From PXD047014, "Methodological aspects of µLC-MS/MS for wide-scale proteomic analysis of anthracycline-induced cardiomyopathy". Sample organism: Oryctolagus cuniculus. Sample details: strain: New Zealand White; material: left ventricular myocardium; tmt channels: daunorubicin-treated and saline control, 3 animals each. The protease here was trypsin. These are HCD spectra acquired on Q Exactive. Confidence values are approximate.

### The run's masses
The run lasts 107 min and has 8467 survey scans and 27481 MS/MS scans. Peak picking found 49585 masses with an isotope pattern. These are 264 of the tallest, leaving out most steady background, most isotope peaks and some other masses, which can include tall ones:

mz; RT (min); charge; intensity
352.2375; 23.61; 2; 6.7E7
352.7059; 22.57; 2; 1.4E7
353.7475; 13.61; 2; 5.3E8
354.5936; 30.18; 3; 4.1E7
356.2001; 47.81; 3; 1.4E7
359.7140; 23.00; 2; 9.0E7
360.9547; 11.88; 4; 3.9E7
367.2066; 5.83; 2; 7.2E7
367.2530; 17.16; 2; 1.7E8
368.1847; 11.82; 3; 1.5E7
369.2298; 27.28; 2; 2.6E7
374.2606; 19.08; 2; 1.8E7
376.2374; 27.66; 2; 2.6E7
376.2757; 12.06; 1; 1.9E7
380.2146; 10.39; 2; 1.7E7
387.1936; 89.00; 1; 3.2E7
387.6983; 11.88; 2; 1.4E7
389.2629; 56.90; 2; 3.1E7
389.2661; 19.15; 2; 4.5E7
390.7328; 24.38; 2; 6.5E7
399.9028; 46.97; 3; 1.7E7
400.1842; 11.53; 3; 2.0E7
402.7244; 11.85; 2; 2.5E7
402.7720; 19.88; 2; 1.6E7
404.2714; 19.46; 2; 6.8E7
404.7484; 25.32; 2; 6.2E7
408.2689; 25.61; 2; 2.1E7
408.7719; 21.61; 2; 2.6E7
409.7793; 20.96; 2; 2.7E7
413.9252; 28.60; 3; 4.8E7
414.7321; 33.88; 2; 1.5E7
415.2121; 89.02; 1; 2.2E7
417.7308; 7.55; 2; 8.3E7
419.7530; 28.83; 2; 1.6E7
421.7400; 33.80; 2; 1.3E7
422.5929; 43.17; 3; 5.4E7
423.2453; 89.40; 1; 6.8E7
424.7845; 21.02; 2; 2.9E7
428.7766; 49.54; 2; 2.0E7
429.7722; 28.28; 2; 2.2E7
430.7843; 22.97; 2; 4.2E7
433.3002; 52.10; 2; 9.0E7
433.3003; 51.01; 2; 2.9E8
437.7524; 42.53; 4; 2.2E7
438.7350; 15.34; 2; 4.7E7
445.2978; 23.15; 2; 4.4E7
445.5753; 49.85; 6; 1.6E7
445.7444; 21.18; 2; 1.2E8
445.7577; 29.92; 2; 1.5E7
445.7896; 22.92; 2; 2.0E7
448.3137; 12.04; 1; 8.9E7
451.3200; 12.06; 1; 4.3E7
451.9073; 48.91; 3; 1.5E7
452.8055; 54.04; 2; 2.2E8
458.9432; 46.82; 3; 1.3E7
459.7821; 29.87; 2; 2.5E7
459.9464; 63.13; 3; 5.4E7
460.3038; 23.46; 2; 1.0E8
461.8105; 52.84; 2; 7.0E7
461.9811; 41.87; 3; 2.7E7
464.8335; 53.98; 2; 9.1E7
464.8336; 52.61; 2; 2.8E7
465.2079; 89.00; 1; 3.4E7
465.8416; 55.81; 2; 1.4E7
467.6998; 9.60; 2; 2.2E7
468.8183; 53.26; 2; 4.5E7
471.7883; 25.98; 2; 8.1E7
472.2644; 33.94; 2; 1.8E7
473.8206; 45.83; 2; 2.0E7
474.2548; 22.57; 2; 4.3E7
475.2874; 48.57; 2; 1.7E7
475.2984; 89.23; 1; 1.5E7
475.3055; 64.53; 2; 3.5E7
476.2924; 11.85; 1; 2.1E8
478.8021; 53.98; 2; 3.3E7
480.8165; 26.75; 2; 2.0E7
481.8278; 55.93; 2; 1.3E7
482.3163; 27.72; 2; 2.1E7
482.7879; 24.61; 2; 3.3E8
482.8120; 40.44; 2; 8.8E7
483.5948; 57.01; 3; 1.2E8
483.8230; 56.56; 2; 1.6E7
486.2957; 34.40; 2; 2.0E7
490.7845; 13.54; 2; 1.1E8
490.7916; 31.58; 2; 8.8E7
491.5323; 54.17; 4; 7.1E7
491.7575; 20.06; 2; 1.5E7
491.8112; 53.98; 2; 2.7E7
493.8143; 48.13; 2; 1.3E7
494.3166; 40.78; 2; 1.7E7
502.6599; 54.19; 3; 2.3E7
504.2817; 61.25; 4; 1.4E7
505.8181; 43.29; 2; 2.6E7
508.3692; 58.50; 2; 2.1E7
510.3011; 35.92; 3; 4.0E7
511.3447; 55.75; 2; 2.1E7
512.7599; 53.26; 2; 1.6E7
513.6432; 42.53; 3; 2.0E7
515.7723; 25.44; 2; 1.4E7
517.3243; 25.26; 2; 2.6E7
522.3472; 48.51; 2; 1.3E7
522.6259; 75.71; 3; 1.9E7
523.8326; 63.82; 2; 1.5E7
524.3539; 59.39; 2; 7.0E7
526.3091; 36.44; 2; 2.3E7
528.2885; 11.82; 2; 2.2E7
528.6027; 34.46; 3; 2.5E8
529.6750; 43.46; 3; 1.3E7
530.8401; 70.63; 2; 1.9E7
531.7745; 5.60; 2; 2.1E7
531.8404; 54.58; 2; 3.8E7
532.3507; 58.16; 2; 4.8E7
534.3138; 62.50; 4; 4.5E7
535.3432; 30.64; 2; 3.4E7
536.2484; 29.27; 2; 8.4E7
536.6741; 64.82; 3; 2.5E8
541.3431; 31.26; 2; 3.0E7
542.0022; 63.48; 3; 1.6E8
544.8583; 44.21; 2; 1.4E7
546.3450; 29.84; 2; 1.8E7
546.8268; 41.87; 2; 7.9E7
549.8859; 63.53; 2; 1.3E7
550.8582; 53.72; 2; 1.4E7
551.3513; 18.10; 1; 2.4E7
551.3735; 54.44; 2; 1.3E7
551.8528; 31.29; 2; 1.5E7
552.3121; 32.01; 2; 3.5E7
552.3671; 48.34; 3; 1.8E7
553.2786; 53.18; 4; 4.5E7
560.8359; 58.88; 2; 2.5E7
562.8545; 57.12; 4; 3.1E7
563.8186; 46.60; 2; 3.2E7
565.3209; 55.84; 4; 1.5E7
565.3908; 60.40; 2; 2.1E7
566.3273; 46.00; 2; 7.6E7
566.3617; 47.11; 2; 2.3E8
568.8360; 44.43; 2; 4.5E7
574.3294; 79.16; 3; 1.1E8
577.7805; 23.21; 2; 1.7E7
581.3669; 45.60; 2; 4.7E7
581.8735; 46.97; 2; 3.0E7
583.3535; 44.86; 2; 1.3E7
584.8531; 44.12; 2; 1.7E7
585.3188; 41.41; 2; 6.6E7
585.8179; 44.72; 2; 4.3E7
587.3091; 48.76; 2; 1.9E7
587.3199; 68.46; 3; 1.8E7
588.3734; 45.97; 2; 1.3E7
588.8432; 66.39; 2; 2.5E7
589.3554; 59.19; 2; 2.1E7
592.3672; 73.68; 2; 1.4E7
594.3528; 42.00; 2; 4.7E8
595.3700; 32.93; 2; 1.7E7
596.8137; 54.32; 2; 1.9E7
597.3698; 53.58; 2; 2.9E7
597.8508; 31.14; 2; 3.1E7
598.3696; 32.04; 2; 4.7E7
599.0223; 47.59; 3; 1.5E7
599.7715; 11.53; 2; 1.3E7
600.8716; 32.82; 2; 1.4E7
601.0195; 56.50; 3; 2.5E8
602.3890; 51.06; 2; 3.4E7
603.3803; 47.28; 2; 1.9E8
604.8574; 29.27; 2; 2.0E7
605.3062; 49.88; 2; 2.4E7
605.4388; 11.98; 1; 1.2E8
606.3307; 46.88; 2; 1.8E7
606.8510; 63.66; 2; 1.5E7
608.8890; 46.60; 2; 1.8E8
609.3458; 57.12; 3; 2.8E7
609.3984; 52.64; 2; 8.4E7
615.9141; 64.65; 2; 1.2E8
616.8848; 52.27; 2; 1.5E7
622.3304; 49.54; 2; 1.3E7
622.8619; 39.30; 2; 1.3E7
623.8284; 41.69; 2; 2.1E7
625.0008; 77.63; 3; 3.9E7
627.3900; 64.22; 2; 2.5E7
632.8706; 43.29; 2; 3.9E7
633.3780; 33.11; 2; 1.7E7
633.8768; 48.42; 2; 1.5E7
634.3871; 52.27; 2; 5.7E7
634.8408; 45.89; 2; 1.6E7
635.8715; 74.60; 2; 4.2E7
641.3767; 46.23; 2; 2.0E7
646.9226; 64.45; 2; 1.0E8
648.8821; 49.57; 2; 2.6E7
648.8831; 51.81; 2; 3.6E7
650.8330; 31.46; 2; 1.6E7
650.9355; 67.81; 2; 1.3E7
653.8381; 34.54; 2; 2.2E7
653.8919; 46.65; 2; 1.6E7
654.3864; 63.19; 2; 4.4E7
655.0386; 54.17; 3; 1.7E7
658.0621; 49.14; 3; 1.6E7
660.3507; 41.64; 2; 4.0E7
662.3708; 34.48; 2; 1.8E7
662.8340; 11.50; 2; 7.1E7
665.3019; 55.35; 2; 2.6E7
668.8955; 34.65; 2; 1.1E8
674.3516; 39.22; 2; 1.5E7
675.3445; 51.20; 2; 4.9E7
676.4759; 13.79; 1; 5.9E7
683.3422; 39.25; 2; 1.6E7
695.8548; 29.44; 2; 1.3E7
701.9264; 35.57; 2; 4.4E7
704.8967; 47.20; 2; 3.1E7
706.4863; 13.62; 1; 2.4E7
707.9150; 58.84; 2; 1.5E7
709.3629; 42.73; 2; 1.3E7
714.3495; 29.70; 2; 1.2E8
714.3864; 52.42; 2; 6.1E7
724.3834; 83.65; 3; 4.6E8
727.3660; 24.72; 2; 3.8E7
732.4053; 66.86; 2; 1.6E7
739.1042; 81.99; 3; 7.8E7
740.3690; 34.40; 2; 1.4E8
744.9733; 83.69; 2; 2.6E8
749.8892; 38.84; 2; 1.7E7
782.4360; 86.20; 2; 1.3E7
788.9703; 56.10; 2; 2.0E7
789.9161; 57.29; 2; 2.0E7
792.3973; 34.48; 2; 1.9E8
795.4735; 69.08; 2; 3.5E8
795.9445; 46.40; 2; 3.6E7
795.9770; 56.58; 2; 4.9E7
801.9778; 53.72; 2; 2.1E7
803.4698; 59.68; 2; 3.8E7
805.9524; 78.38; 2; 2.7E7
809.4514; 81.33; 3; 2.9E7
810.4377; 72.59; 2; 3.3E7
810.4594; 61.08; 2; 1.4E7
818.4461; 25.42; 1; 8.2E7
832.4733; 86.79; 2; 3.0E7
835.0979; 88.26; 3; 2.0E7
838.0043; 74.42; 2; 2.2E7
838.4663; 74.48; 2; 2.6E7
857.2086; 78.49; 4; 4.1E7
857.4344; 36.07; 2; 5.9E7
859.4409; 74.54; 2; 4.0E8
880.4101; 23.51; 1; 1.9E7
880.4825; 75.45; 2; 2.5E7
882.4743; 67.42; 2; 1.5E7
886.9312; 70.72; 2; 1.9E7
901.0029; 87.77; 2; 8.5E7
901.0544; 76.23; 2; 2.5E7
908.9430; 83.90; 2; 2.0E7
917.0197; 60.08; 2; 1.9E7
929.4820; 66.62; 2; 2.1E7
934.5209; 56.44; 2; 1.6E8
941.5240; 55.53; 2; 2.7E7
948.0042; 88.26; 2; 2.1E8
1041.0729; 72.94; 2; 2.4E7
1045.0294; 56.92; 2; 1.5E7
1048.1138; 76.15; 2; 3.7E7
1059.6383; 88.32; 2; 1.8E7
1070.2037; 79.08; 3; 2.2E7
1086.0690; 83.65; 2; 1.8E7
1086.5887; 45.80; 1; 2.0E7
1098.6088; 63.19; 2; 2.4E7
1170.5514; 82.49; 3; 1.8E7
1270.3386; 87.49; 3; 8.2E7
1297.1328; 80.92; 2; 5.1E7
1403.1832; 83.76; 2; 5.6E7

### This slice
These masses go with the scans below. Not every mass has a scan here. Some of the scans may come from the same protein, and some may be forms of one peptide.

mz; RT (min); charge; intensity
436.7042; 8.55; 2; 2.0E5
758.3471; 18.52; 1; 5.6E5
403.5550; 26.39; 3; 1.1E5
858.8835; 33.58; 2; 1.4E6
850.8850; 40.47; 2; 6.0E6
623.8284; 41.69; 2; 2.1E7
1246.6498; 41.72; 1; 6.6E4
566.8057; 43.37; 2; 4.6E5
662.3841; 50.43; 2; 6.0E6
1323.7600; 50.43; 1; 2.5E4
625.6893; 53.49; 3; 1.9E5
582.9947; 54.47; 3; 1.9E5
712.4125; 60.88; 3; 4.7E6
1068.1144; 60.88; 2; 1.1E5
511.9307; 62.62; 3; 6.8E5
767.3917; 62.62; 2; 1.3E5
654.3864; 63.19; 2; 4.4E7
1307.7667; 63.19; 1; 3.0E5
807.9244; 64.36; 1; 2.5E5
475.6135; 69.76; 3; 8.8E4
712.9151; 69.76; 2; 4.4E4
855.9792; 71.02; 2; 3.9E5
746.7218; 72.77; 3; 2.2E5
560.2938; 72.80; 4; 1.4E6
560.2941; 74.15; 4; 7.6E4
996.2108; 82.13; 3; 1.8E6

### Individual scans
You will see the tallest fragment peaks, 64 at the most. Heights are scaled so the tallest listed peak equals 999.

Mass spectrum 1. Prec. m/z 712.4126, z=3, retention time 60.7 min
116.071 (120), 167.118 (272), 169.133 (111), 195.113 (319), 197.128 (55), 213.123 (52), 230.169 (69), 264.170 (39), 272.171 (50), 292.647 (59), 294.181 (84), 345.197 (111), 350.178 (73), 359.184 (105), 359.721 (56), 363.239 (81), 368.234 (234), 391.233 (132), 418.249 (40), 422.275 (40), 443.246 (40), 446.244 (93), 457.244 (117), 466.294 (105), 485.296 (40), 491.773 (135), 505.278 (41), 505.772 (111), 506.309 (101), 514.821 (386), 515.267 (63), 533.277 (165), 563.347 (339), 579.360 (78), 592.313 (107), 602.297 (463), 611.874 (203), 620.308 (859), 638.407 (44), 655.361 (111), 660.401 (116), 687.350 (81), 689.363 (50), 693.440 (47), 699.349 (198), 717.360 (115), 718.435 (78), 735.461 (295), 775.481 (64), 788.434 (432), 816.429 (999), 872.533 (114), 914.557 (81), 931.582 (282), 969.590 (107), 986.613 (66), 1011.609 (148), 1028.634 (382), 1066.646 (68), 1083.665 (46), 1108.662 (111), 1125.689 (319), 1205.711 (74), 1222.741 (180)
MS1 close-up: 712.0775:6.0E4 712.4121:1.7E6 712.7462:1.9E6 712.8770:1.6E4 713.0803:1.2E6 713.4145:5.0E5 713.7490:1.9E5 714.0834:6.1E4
Leading candidate: [TMT6plex]-DTSSPVPPPPPVPPLRPR, probability 0.99
Ion assignments:
int PP-CO 167.118
int PV-CO 169.133
int PP 195.113
int PV 197.128
tag ion 230.169
y(2) 272.171
int PVP 294.181
b(1) 345.197
y(6)-NH3²⁺ 359.721
y(6)²⁺ 368.234
int PVPP 391.233
a(2) 418.249
b(2) 446.244
y(8)²⁺ 466.294
a(3) 505.278
y(9)-NH3²⁺ 506.309
y(9)²⁺ 514.821
b(3)-H2O 515.267
b(3) 533.277
y(10)²⁺ 563.347
a(4) 592.313
b(4)-H2O 602.297
y(11)²⁺ 611.874
b(4) 620.308
y(5) 638.407
y(12)²⁺ 660.401
a(5) 689.363
b(5)-H2O 699.349
b(5) 717.360
y(6)-NH3 718.435
y(6) 735.461
a(6) 788.434
b(6) 816.429
y(8)-NH3 914.557
y(8) 931.582
y(9)-NH3 1011.609
y(9) 1028.634
y(10)-NH3 1108.662
y(10) 1125.689
y(11)-NH3 1205.711
y(11) 1222.741

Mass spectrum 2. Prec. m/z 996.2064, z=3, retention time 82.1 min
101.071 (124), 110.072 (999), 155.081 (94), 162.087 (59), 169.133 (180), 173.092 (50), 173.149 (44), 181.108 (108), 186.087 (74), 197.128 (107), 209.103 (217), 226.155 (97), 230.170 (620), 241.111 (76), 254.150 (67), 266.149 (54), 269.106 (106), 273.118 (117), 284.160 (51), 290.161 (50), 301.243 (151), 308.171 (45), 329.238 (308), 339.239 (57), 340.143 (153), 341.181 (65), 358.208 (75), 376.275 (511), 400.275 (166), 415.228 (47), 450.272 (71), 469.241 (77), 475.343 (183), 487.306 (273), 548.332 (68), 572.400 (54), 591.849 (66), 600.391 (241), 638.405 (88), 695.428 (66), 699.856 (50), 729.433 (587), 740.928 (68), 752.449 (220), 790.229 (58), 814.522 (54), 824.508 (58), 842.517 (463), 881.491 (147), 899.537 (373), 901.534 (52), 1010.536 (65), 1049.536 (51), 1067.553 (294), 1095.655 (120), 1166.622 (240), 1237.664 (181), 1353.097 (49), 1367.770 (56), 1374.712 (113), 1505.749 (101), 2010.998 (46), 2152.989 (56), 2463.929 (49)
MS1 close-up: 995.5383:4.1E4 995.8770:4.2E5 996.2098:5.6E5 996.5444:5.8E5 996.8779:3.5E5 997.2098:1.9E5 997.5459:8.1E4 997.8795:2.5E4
Leading candidate: [TMT6plex]-VASIEIGPVSGQIMHAVGEEGGYVK[TMT6plex] at M+1, probability 0.98
Ion assignments:
Imm-Q 101.071
Imm-H 110.072
int GP 155.081
int PV-CO 169.133
int HA-CO 181.108
int GQ 186.087
int PV 197.128
int HA 209.103
tag ion 230.170
int MH-CO 241.111
int GPV 254.150
int PVS-H2O 266.149
int MH 269.106
int SGQ 273.118
int PVS 284.160
a(1) 301.243
int HAV 308.171
b(1) 329.238
int MHA 340.143
int GPVS 341.181
y(1) 376.275
b(2) 400.275
int PVSGQ 469.241
y(2) 475.343
b(3) 487.306
a(4) 572.400
b(4) 600.391
y(3) 638.405
y(4) 695.428
b(5) 729.433
y(5) 752.449
a(6) 814.522
b(6)-H2O 824.508
b(6) 842.517
y(6) 881.491
b(7) 899.537
y(7) 1010.536
y(8)-H2O 1049.536
y(8) 1067.553
b(9) 1095.655
y(9) 1166.622
y(10) 1237.664
b(12) 1367.770
y(11) 1374.712
y(12) 1505.749

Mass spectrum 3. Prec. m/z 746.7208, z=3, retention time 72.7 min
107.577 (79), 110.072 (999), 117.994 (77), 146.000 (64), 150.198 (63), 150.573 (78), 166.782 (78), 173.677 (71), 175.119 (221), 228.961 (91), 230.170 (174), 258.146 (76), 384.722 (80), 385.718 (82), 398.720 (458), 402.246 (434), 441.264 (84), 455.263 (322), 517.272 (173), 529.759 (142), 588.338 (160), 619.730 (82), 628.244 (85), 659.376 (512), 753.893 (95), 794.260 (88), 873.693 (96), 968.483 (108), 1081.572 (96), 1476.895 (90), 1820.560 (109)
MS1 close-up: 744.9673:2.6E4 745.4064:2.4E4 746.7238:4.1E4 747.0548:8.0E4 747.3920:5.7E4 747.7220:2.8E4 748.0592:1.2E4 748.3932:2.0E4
Leading candidate: [TMT6plex]-INMAHLC[Methylthio]VIGSHAVN[Deamidated]GVAR, probability 0.99
Ion assignments:
Imm-H 110.072
y(1) 175.119
tag ion 230.170
int IGS 258.146
b(5)²⁺ 398.720
y(4) 402.246
b(6)²⁺ 455.263
y(5) 517.272
b(7)²⁺ 529.759
b(3) 588.338
b(4) 659.376
y(10) 968.483
y(11) 1081.572

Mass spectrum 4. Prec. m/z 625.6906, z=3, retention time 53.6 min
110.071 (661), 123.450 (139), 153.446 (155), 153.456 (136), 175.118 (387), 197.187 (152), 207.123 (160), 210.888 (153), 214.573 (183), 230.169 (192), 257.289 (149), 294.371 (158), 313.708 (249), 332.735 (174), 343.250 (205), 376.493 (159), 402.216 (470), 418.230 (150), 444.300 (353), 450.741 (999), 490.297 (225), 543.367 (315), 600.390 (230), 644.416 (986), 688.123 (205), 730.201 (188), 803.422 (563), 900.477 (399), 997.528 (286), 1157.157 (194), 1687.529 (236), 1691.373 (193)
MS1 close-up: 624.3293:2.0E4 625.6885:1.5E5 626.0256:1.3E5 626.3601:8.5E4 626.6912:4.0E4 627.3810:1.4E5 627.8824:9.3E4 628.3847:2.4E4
Leading candidate: [TMT6plex]-LTVTPHPPPTDTTLR, probability 0.99
Ion assignments:
Imm-H 110.071
y(1) 175.118
tag ion 230.169
b(1) 343.250
y(7)²⁺ 402.216
b(2) 444.300
y(8)²⁺ 450.741
y(4) 490.297
b(3) 543.367
b(4) 644.416
y(7) 803.422
y(8) 900.477
y(9) 997.528

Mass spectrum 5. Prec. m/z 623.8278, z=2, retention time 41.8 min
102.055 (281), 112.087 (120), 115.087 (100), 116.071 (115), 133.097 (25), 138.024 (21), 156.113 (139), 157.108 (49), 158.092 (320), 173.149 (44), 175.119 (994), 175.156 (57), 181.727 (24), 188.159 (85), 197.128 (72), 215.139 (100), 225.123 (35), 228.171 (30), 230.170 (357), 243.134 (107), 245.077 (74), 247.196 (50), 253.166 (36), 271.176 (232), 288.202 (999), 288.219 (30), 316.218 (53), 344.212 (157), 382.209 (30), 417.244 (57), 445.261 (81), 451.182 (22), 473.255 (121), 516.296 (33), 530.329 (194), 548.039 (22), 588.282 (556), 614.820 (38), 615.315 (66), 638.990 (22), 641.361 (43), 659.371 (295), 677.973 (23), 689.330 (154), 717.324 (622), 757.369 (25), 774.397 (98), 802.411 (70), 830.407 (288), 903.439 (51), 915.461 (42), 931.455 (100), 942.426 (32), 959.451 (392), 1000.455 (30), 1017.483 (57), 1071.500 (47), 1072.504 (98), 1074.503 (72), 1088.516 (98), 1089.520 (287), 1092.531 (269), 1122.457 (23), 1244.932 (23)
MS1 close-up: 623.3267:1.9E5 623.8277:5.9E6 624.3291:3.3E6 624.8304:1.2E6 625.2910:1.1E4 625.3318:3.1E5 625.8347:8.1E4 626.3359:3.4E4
Leading candidate: [TMT6plex]-NEDELELR, probability 0.99
Ion assignments:
Imm-E 102.055
Imm-R-NH3 112.087
y(1)-H2O 157.108
y(1)-NH3 158.092
y(1) 175.119
int EL-CO 215.139
int EL-H2O 225.123
tag ion 230.170
int EL 243.134
int ED 245.077
y(2)-NH3 271.176
y(2) 288.202
a(1) 316.218
b(1) 344.212
y(3) 417.244
a(2) 445.261
b(2) 473.255
y(4) 530.329
b(3) 588.282
precursor-H2O²⁺ 614.820
precursor-NH3²⁺ 615.315
y(5)-H2O 641.361
y(5) 659.371
a(4) 689.330
b(4) 717.324
y(6)-NH3 757.369
y(6) 774.397
a(5) 802.411
b(5) 830.407
y(7) 903.439
a(6) 931.455
b(6)-NH3 942.426
b(6) 959.451

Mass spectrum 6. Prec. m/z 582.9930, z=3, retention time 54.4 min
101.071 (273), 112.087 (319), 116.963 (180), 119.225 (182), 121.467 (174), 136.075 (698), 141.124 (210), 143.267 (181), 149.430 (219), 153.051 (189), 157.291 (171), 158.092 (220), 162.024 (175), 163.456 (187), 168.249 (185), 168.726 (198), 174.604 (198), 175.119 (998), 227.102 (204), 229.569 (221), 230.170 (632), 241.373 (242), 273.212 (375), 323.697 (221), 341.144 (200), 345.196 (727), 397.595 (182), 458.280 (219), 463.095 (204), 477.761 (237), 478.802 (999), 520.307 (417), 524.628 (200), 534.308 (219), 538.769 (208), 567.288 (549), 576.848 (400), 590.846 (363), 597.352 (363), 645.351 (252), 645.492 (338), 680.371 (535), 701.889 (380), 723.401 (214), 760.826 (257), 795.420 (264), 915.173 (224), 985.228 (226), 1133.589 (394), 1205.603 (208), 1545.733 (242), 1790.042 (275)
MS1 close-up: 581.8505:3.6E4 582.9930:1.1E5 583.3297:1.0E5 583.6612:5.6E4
Leading candidate: [TMT6plex]-DIRPENIIYQTR, probability 0.99
Ion assignments:
Imm-Q 101.071
Imm-R-NH3 112.087
Imm-Y 136.075
y(1)-NH3 158.092
y(1) 175.119
tag ion 230.170
int PEN 341.144
b(1) 345.196
b(2) 458.280
b(6)²⁺ 477.761
b(7)²⁺ 534.308
y(4) 567.288
b(8)²⁺ 590.846
b(3)-NH3 597.352
y(10)²⁺ 645.351
y(5) 680.371
y(11)²⁺ 701.889
y(9) 1133.589

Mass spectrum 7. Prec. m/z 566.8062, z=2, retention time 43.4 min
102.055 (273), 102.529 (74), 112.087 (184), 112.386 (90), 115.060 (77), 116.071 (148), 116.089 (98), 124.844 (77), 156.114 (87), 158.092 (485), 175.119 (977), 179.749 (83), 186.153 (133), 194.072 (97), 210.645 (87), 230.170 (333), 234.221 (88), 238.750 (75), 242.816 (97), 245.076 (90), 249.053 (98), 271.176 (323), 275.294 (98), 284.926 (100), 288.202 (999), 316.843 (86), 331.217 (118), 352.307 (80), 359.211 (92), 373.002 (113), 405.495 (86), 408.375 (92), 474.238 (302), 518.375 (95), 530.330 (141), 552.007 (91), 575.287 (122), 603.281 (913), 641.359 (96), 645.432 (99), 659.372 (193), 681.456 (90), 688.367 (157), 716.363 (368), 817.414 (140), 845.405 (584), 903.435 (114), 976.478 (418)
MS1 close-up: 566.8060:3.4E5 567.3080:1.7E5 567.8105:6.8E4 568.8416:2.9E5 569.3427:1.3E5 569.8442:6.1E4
Against scan 5, this peptide measures about 114.04 Da lighter. Recurring here: that scan's y(1), y(2), y(4) and y(5). Shifted by that mass: that scan's b(2) to 359.211 (b(1) here), b(3) to 474.238 (b(2) here), b(4) to 603.281 (b(3) here), b(5) to 716.363 (b(4) here), b(6) to 845.405 (b(5) here).
Leading candidate: [TMT6plex]-EDELELR, probability 0.99
Ion assignments:
Imm-E 102.055
Imm-R-NH3 112.087
y(1)-NH3 158.092
y(1) 175.119
tag ion 230.170
int DE 245.076
y(2)-NH3 271.176
y(2) 288.202
a(1) 331.217
b(1) 359.211
b(2) 474.238
y(4) 530.330
a(3) 575.287
b(3) 603.281
y(5)-H2O 641.359
y(5) 659.372
a(4) 688.367
b(4) 716.363
a(5) 817.414
b(5) 845.405

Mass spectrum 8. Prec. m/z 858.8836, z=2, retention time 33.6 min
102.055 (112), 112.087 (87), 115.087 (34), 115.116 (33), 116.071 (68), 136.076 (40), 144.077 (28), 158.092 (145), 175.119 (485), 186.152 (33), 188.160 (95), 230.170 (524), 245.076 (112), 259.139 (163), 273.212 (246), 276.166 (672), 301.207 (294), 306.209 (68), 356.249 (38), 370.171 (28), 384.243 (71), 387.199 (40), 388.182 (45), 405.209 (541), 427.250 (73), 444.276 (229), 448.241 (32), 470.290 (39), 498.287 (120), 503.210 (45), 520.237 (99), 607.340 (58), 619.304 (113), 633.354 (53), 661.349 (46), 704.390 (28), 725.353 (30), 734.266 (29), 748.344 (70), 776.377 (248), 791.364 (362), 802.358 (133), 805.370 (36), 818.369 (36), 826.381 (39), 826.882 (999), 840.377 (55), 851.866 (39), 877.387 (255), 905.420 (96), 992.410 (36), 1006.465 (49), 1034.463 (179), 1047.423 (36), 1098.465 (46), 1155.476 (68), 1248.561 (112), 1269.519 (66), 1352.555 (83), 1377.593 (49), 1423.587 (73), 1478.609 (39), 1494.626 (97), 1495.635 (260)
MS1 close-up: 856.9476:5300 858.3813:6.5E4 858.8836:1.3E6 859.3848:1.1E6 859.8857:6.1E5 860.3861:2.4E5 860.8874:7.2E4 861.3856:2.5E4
Leading candidate: [TMT6plex]-AM[Oxidation]NYDEEVDETR, probability 0.99
Ion assignments:
Imm-E 102.055
Imm-R-NH3 112.087
Imm-Y 136.076
y(1)-NH3 158.092
y(1) 175.119
tag ion 230.170
int DE 245.076
y(2)-NH3 259.139
a(1) 273.212
y(2) 276.166
b(1) 301.207
b(2)-CH4SO 384.243
y(3)-H2O 387.199
y(3)-NH3 388.182
y(3) 405.209
b(2) 448.241
b(3)-CH4SO 498.287
y(4)-NH3 503.210
y(4) 520.237
y(5) 619.304
b(4)-CH4SO 661.349
b(4) 725.353
y(6) 748.344
b(5)-CH4SO 776.377
precursor-CH4SO²⁺ 826.882
b(5) 840.377
y(7) 877.387
b(6)-CH4SO 905.420
y(8) 992.410
b(7)-CH4SO 1034.463
b(7) 1098.465
y(9) 1155.476
b(9)-CH4SO 1248.561
y(10) 1269.519
y(11)-CH4SO 1352.555
b(10)-CH4SO 1377.593
b(10)-H2O 1423.587

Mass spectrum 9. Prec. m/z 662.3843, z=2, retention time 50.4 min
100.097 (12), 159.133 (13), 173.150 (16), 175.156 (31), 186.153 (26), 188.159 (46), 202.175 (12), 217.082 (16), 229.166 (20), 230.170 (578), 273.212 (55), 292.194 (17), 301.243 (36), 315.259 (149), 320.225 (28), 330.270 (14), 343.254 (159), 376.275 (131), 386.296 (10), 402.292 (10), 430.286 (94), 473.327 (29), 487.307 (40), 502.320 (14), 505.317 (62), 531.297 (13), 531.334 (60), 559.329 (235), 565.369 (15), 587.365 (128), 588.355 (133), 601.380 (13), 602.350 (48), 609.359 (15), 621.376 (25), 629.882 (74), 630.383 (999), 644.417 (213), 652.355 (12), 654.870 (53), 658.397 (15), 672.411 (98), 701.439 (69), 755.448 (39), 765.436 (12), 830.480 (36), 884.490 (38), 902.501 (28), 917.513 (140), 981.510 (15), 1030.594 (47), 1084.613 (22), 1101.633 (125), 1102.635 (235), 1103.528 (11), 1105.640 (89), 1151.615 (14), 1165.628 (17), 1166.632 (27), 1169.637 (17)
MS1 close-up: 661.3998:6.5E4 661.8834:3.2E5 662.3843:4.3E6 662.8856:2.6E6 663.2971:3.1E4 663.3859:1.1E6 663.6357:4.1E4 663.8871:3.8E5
Leading candidate: [TMT6plex]-LSEIM[Oxidation]EK[TMT6plex], probability 0.99
Ion assignments:
tag ion 230.170
a(1) 315.259
b(1) 343.254
y(1) 376.275
a(2) 402.292
b(2) 430.286
y(2)-H2O 487.307
y(2) 505.317
a(3) 531.334
b(3) 559.329
y(3)-CH4SO 588.355
precursor-CH4SO²⁺ 630.383
a(4) 644.417
y(3) 652.355
b(4) 672.411
y(4)-CH4SO 701.439
b(5)-CH4SO 755.448
y(4) 765.436
y(5)-CH4SO 830.480
b(6)-CH4SO 884.490
y(6)-CH4SO 917.513
y(6) 981.510

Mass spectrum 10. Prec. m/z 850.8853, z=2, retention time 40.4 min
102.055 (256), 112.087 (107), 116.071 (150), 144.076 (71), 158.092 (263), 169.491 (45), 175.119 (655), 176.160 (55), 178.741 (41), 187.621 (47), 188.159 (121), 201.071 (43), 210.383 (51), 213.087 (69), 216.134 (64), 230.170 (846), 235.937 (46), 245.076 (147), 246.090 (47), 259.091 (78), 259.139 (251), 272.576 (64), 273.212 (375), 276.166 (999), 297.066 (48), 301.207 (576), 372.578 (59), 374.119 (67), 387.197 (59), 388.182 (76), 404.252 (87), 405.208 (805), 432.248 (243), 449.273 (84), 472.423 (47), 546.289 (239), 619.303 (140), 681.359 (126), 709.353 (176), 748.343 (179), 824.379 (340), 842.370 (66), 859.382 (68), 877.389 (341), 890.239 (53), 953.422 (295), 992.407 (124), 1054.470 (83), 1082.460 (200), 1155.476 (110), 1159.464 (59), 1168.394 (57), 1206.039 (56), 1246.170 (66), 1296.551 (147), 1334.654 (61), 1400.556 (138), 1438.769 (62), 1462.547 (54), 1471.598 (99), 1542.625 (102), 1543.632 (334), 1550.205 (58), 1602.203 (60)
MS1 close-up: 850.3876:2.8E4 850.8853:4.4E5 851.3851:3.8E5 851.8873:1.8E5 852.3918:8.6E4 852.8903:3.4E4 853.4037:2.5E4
Compared with scan 8, the neutral mass is about 16.00 Da lighter. Shared peaks include scan 8's y(1), y(2), y(3), y(5), y(6), y(7), y(8) and y(9). Moved by the same mass: scan 8's b(2) to 432.248, b(4) to 709.353, b(5) to 824.379, b(7) to 1082.460.
Leading candidate: [TMT6plex]-AMNYDEEVDETR, probability 0.99
Ion assignments:
Imm-E 102.055
Imm-R-NH3 112.087
y(1)-NH3 158.092
y(1) 175.119
tag ion 230.170
int DE 245.076
int MN 246.090
int EE 259.091
y(2)-NH3 259.139
a(1) 273.212
y(2) 276.166
b(1) 301.207
int DEE 374.119
y(3)-H2O 387.197
y(3)-NH3 388.182
a(2) 404.252
y(3) 405.208
b(2) 432.248
b(3) 546.289
y(5) 619.303
a(4) 681.359
b(4) 709.353
y(6) 748.343
b(5) 824.379
precursor-NH3²⁺ 842.370
y(7)-H2O 859.382
y(7) 877.389
b(6) 953.422
y(8) 992.407
a(7) 1054.470
b(7) 1082.460
y(9) 1155.476
b(9) 1296.551
y(11) 1400.556

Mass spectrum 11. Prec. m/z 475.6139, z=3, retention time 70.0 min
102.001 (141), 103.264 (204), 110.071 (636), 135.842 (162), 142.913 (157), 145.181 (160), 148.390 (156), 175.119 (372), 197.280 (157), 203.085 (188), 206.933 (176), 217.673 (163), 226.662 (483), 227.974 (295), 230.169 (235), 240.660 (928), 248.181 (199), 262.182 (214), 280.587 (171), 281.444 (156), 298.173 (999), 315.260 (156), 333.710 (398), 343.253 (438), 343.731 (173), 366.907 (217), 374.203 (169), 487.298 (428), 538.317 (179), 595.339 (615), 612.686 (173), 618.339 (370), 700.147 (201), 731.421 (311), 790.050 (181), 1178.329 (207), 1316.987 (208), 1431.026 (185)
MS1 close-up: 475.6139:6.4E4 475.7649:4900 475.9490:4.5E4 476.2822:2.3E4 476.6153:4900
Leading candidate: [TMT6plex]-LHDVLMALQR, probability 0.99
Ion assignments:
Imm-H 110.071
y(1) 175.119
int MA 203.085
tag ion 230.169
b(2)²⁺ 240.660
b(3)²⁺ 298.173
a(1) 315.260
b(1) 343.253
y(4) 487.298
b(3) 595.339
y(5) 618.339
y(6) 731.421

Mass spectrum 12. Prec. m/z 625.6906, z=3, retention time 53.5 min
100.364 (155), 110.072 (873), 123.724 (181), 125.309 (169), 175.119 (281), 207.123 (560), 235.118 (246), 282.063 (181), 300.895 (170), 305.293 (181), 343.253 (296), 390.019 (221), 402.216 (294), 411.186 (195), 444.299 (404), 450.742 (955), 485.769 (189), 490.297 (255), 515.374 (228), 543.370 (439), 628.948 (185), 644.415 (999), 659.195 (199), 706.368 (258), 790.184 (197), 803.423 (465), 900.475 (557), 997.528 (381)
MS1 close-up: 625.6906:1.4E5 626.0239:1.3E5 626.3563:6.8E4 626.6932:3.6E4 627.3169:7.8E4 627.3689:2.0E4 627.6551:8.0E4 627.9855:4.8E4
The same precursor as scan 4 and at about the same time. Recurring here: scan 4's b(4), y(1), y(4), y(7), y(7)²⁺, y(8), y(8)²⁺ and y(9).
Leading candidate: [TMT6plex]-LTVTPHPPPTDTTLR, probability 0.99
Ion assignments:
Imm-H 110.072
y(1) 175.119
int PH-CO 207.123
int PH 235.118
b(1) 343.253
y(7)²⁺ 402.216
int PPTD 411.186
b(2) 444.299
y(8)²⁺ 450.742
y(4) 490.297
a(3) 515.374
b(3) 543.370
b(4) 644.415
y(6) 706.368
y(7) 803.423
y(8) 900.475
y(9) 997.528

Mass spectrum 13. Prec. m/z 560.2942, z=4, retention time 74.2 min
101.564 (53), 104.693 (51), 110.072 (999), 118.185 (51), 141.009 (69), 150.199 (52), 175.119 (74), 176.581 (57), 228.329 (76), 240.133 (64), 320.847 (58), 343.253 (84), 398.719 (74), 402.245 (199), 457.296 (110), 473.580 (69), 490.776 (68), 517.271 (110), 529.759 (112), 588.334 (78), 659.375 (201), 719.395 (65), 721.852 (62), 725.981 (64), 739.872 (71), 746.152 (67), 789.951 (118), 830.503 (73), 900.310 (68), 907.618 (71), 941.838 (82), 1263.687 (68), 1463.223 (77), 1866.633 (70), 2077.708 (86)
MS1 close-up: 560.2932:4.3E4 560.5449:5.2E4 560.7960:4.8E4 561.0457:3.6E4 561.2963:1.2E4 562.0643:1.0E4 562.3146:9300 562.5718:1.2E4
The same neutral mass as scan 3, in a different charge state. Recurring here: that scan's b(3), b(4), b(5)²⁺, b(7)²⁺, y(1), y(4) and y(5).
Leading candidate: [TMT6plex]-INMAHLC[Methylthio]VIGSHAVN[Deamidated]GVAR, probability 0.80
Ion assignments:
Imm-H 110.072
y(1) 175.119
b(1) 343.253
b(5)²⁺ 398.719
y(4) 402.245
b(2) 457.296
y(5) 517.271
b(7)²⁺ 529.759
b(3) 588.334
b(4) 659.375

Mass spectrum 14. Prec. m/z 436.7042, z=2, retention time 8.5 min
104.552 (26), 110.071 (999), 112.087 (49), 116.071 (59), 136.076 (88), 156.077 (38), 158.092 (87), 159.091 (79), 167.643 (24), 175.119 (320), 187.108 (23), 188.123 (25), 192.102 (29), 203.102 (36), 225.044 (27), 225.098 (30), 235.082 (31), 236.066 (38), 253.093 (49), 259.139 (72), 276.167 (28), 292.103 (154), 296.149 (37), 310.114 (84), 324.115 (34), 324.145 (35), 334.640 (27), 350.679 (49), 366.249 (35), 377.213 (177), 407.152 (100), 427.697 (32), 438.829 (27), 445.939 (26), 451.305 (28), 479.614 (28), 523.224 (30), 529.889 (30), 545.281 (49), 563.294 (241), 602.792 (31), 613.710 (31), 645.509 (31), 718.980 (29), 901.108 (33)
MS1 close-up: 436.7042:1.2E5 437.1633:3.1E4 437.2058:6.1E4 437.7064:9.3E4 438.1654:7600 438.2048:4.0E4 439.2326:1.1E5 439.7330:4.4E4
Leading candidate: unidentified

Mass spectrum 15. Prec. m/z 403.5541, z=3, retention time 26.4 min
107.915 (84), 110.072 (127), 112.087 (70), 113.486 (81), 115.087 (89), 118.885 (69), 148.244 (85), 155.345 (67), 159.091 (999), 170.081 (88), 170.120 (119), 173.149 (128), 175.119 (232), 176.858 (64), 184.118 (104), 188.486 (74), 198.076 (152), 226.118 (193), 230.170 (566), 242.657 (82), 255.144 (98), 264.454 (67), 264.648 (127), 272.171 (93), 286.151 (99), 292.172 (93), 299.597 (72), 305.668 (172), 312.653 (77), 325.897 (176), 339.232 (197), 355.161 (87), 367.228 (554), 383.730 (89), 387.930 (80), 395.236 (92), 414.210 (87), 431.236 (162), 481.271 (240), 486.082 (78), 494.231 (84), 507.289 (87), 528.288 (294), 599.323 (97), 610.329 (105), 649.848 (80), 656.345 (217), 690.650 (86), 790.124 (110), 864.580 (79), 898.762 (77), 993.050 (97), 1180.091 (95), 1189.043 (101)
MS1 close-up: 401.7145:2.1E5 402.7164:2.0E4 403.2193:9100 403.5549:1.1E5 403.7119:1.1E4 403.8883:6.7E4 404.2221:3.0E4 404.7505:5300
Leading candidate: [TMT6plex]-HWGAPQQR, probability 0.99
Ion assignments:
Imm-H 110.072
Imm-R-NH3 112.087
Imm-W 159.091
y(1) 175.119
b(1)²⁺ 184.118
int PQ 226.118
tag ion 230.170
y(4)²⁺ 264.648
y(2)-NH3 286.151
b(3)²⁺ 305.668
a(1) 339.232
b(1) 367.228
y(3)-NH3 414.210
y(3) 431.236
y(4) 528.288
y(5) 599.323
b(3) 610.329
y(6) 656.345

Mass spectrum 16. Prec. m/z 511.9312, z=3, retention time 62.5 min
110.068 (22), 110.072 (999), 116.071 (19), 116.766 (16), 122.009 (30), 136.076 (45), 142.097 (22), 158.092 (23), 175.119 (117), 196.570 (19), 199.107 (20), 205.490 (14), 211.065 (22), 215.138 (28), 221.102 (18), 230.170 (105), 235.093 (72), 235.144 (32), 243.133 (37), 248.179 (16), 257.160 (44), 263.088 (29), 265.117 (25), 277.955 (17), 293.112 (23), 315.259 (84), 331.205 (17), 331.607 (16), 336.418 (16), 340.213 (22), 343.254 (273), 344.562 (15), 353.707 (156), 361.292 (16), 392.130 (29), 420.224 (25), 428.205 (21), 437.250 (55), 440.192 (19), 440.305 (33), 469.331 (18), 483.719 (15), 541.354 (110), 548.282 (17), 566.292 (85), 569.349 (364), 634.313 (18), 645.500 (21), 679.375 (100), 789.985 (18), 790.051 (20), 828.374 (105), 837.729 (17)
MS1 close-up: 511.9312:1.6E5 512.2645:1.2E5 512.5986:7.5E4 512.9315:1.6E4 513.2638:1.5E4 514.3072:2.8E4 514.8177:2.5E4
Leading candidate: [TMT6plex]-LPEHC[Methylthio]IEYVR, probability 0.99
Ion assignments:
Imm-H 110.072
Imm-Y 136.076
y(1)-NH3 158.092
y(1) 175.119
int IE-CO 215.138
tag ion 230.170
int C[Methylthio]I-CO 235.093
int IE 243.133
y(2)-NH3 257.160
int C[Methylthio]I 263.088
int EY-CO 265.117
int EY 293.112
a(1) 315.259
b(1) 343.254
b(4)²⁺ 353.707
int C[Methylthio]IE 392.130
y(3)-NH3 420.224
b(5)²⁺ 428.205
y(3) 437.250
b(2) 440.305
a(3) 541.354
y(4)-H2O 548.282
y(4) 566.292
b(3) 569.349
y(5) 679.375
y(6) 828.374

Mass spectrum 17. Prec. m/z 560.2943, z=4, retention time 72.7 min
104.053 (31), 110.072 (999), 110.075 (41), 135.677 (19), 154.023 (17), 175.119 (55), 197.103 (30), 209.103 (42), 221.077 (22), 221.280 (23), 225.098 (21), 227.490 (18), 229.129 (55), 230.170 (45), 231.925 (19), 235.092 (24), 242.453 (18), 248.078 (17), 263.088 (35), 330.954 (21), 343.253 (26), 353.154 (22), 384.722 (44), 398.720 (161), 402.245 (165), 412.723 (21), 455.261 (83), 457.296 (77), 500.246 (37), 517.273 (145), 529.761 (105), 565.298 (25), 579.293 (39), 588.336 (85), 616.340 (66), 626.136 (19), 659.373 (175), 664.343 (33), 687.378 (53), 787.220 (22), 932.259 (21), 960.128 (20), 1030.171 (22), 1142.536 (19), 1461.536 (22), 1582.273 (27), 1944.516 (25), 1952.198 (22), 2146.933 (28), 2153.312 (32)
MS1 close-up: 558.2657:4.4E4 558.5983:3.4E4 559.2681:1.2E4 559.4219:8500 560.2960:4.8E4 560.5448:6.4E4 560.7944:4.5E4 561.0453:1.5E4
The same neutral mass as scan 3, in a different charge state and at about the same time. The peaks in common include scan 3's b(3), b(4), b(5)²⁺, b(6)²⁺, b(7)²⁺, y(1), y(4) and y(5).
Leading candidate: [TMT6plex]-INMAHLC[Methylthio]VIGSHAVN[Deamidated]GVAR, probability 0.99
Ion assignments:
Imm-M 104.053
Imm-H 110.072
y(1) 175.119
int SH-CO 197.103
int AH 209.103
int SH 225.098
y(2)-NH3 229.129
tag ion 230.170
int LC[Methylthio]-CO 235.092
int LC[Methylthio] 263.088
b(1) 343.253
int GSHA 353.154
b(5)²⁺ 398.720
y(4) 402.245
y(8)²⁺ 412.723
b(6)²⁺ 455.261
b(2) 457.296
y(5)-NH3 500.246
y(5) 517.273
b(7)²⁺ 529.761
b(8)²⁺ 579.293
b(3) 588.336
y(6) 616.340
b(4) 659.373
b(10)²⁺ 664.343
y(7) 687.378

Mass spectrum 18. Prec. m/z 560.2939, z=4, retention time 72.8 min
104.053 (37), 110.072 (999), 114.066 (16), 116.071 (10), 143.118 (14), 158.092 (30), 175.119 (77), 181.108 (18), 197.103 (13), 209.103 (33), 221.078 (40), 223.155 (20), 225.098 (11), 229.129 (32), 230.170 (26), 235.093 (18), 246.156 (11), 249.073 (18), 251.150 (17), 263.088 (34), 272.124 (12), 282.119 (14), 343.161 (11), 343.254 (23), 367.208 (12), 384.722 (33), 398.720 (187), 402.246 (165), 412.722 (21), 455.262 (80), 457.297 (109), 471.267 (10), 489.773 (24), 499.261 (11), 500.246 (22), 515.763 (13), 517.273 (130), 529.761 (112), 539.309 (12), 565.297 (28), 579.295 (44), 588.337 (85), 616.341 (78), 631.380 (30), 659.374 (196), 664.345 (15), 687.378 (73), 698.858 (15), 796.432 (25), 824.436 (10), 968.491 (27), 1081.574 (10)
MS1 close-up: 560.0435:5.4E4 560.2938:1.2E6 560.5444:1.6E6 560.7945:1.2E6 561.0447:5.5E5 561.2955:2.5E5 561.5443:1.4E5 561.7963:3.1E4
Same precursor as scan 17 and at about the same time. The peaks in common include that scan's b(8)²⁺, b(10)²⁺, y(1), y(4), y(5), y(6), y(7) and y(8)²⁺.
Leading candidate: [TMT6plex]-INMAHLC[Methylthio]VIGSHAVN[Deamidated]GVAR, probability 0.99
Ion assignments:
Imm-M 104.053
Imm-H 110.072
y(1)-NH3 158.092
y(1) 175.119
int AH-CO 181.108
int SH-CO 197.103
int AH 209.103
int C[Methylthio]V-CO 221.078
int HL-CO 223.155
int SH 225.098
y(2)-NH3 229.129
tag ion 230.170
int LC[Methylthio]-CO 235.093
y(2) 246.156
int C[Methylthio]V 249.073
int HL 251.150
int LC[Methylthio] 263.088
int VN[Deamidated]G 272.124
int GSH 282.119
int AVN[Deamidated]G 343.161
b(1) 343.254
b(5)²⁺ 398.720
y(4) 402.246
y(8)²⁺ 412.722
b(6)²⁺ 455.262
b(2) 457.297
y(5)-NH3 500.246
y(5) 517.273
b(7)²⁺ 529.761
b(8)²⁺ 579.295
b(3) 588.337
y(6) 616.341
a(4) 631.380
b(4) 659.374
b(10)²⁺ 664.345
y(7) 687.378
b(11)-H2O²⁺ 698.858
b(5) 796.432
y(8) 824.436
y(10) 968.491
y(11) 1081.574

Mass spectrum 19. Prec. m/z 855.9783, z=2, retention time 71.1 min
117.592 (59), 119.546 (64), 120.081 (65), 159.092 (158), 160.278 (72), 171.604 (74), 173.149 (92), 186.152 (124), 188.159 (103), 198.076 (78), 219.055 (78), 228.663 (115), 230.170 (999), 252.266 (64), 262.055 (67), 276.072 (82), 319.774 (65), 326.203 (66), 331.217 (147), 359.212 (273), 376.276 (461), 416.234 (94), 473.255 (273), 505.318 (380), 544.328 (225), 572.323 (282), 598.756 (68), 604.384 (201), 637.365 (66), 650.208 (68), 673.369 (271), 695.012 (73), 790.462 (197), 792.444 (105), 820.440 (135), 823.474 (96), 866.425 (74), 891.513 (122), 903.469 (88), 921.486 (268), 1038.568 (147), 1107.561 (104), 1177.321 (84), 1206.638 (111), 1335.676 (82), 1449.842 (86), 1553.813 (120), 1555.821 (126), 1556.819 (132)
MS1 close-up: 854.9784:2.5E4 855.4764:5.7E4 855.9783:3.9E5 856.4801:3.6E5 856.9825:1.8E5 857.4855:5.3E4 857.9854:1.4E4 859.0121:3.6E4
Leading candidate: [TMT6plex]-EGGVTFTWVEK[TMT6plex], probability 0.99
Ion assignments:
Imm-F 120.081
Imm-W 159.092
tag ion 230.170
a(1) 331.217
b(1) 359.212
y(1) 376.276
b(2) 416.234
b(3) 473.255
y(2) 505.318
a(4) 544.328
b(4) 572.323
y(3) 604.384
b(5) 673.369
y(4) 790.462
a(6) 792.444
b(6) 820.440
y(5) 891.513
b(7)-H2O 903.469
b(7) 921.486
b(8) 1107.561
b(9) 1206.638
b(10) 1335.676

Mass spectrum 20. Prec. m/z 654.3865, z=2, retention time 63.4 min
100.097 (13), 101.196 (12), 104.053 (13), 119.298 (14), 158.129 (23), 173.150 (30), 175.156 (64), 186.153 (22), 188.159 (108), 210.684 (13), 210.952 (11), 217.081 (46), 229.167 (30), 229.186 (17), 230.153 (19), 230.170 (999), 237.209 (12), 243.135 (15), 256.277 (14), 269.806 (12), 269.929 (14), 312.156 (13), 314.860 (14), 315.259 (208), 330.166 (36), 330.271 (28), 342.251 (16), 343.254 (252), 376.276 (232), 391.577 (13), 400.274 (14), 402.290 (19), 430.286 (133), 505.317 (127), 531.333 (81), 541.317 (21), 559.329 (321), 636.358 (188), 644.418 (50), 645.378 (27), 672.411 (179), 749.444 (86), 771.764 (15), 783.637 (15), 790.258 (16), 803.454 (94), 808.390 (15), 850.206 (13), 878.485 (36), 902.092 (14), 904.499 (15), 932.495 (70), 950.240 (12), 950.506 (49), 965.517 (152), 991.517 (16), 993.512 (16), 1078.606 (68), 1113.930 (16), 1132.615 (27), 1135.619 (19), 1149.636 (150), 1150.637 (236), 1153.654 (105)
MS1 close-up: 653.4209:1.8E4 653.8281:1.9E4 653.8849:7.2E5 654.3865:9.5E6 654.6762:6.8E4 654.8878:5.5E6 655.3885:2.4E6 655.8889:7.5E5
Relative to scan 9, this peptide measures about 16.00 Da lighter. The peaks in common include that scan's b(1), b(2), b(3), b(4), y(1) and y(2). Shifted by that mass: that scan's y(3) to 636.358, y(4) to 749.444, y(6) to 965.517.
Leading candidate: [TMT6plex]-LSEIMEK[TMT6plex], probability 0.99
Ion assignments:
Imm-M 104.053
int SE 217.081
tag ion 230.170
int EI 243.135
int SEI-H2O 312.156
a(1) 315.259
int SEI 330.166
b(1) 343.254
y(1) 376.276
a(2) 402.290
b(2) 430.286
y(2) 505.317
a(3) 531.333
b(3)-H2O 541.317
b(3) 559.329
y(3) 636.358
a(4) 644.418
precursor-H2O²⁺ 645.378
b(4) 672.411
y(4) 749.444
b(5) 803.454
y(5) 878.485
a(6) 904.499
b(6) 932.495
y(6) 965.517

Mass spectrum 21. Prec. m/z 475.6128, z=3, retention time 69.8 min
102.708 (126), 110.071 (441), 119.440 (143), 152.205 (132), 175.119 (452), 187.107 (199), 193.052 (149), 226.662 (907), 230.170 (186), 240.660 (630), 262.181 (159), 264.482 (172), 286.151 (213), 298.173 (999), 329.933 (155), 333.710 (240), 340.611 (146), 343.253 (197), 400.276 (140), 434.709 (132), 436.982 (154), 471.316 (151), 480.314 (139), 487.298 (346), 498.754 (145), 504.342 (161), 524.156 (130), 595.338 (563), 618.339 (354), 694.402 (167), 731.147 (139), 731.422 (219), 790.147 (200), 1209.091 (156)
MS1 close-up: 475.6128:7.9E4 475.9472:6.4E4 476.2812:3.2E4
Same precursor as scan 11 and at about the same time. Recurring here: scan 11's b(1), b(2)²⁺, b(3), b(3)²⁺, y(1), y(4), y(5) and y(6).
Leading candidate: [TMT6plex]-LHDVLMALQR, probability 0.99
Ion assignments:
Imm-H 110.071
y(1) 175.119
tag ion 230.170
b(2)²⁺ 240.660
y(2)-NH3 286.151
b(3)²⁺ 298.173
b(1) 343.253
b(2) 480.314
y(4) 487.298
b(3) 595.338
y(5) 618.339
b(4) 694.402
y(6) 731.422

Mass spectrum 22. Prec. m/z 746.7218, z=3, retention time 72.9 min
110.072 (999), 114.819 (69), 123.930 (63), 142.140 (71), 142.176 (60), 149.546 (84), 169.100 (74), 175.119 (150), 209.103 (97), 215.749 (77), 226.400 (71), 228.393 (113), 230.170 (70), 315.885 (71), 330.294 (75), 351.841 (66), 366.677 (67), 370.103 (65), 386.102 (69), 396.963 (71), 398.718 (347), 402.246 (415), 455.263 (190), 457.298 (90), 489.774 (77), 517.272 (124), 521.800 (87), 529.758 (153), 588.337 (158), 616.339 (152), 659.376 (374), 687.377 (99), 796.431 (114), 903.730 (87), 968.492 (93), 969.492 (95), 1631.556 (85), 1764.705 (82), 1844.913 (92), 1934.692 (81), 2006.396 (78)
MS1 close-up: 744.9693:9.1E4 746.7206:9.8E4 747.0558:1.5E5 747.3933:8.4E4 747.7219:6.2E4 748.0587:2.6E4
Same neutral mass as scan 18, in a different charge state and at about the same time. The peaks in common include scan 18's b(6)²⁺, b(7)²⁺, y(1), y(4), y(5), y(6), y(7) and y(10).
Leading candidate: [TMT6plex]-INMAHLC[Methylthio]VIGSHAVN[Deamidated]GVAR, probability 0.99
Ion assignments:
Imm-H 110.072
y(1) 175.119
int AH 209.103
tag ion 230.170
b(5)²⁺ 398.718
y(4) 402.246
b(6)²⁺ 455.263
b(2) 457.298
y(5) 517.272
b(7)²⁺ 529.758
b(3) 588.337
y(6) 616.339
b(4) 659.376
y(7) 687.377
b(5) 796.431
y(10) 968.492
y(10)+i 969.492

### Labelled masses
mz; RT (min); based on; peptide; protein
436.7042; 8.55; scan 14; unassigned; -
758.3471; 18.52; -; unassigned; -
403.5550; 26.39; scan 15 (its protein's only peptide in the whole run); [TMT6plex]-HWGAPQQR; PEX16 (rests on one peptide)
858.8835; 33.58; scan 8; [TMT6plex]-AM[Oxidation]NYDEEVDETR; Titin (O97754)
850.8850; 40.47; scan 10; [TMT6plex]-AMNYDEEVDETR; Titin (O97754)
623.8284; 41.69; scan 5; [TMT6plex]-NEDELELR; SORBS2
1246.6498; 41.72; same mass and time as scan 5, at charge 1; [TMT6plex]-NEDELELR; SORBS2
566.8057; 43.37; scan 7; [TMT6plex]-EDELELR; SORBS2
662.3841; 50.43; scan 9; [TMT6plex]-LSEIM[Oxidation]EK[TMT6plex]; AK1
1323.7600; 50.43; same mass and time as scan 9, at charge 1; [TMT6plex]-LSEIM[Oxidation]EK[TMT6plex]; AK1
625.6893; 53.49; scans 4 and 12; [TMT6plex]-LTVTPHPPPTDTTLR; Titin (O97754)
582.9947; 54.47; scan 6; [TMT6plex]-DIRPENIIYQTR; Titin (O97754)
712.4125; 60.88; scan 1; [TMT6plex]-DTSSPVPPPPPVPPLRPR; SORBS2
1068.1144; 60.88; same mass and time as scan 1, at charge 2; [TMT6plex]-DTSSPVPPPPPVPPLRPR; SORBS2
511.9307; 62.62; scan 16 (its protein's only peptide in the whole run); [TMT6plex]-LPEHC[Methylthio]IEYVR; UBA3 (rests on one peptide)
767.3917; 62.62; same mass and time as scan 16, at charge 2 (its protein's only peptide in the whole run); [TMT6plex]-LPEHC[Methylthio]IEYVR; UBA3 (rests on one peptide)
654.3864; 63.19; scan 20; [TMT6plex]-LSEIMEK[TMT6plex]; AK1
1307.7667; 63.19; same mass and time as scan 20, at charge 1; [TMT6plex]-LSEIMEK[TMT6plex]; AK1
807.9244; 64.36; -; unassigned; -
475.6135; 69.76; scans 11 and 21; [TMT6plex]-LHDVLMALQR; UTRN
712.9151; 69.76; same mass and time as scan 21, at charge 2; [TMT6plex]-LHDVLMALQR; UTRN
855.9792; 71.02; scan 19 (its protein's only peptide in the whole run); [TMT6plex]-EGGVTFTWVEK[TMT6plex]; STAT3 (rests on one peptide)
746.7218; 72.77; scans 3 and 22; [TMT6plex]-INMAHLC[Methylthio]VIGSHAVN[Deamidated]GVAR; PYGB
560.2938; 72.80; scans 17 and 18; [TMT6plex]-INMAHLC[Methylthio]VIGSHAVN[Deamidated]GVAR; PYGB
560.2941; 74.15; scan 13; [TMT6plex]-INMAHLC[Methylthio]VIGSHAVN[Deamidated]GVAR (uncertain); PYGB, if the peptide is right
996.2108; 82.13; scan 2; [TMT6plex]-VASIEIGPVSGQIMHAVGEEGGYVK[TMT6plex] at M+1; Titin (O97754)

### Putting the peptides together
- Scans 1, 5 and 7: 3 peptides of Sorbin and SH3 domain containing 2 (SORBS2, A0A5F9C1X0). These scans cover residues 240-257 and 703-710 of its 747 residues.
- Scans 2, 4, 6, 8, 10 and 12: 4 peptides of Titin (O97754). These scans cover residues 12-23, 162-173, 353-377 and 571-585 of its 775 residues.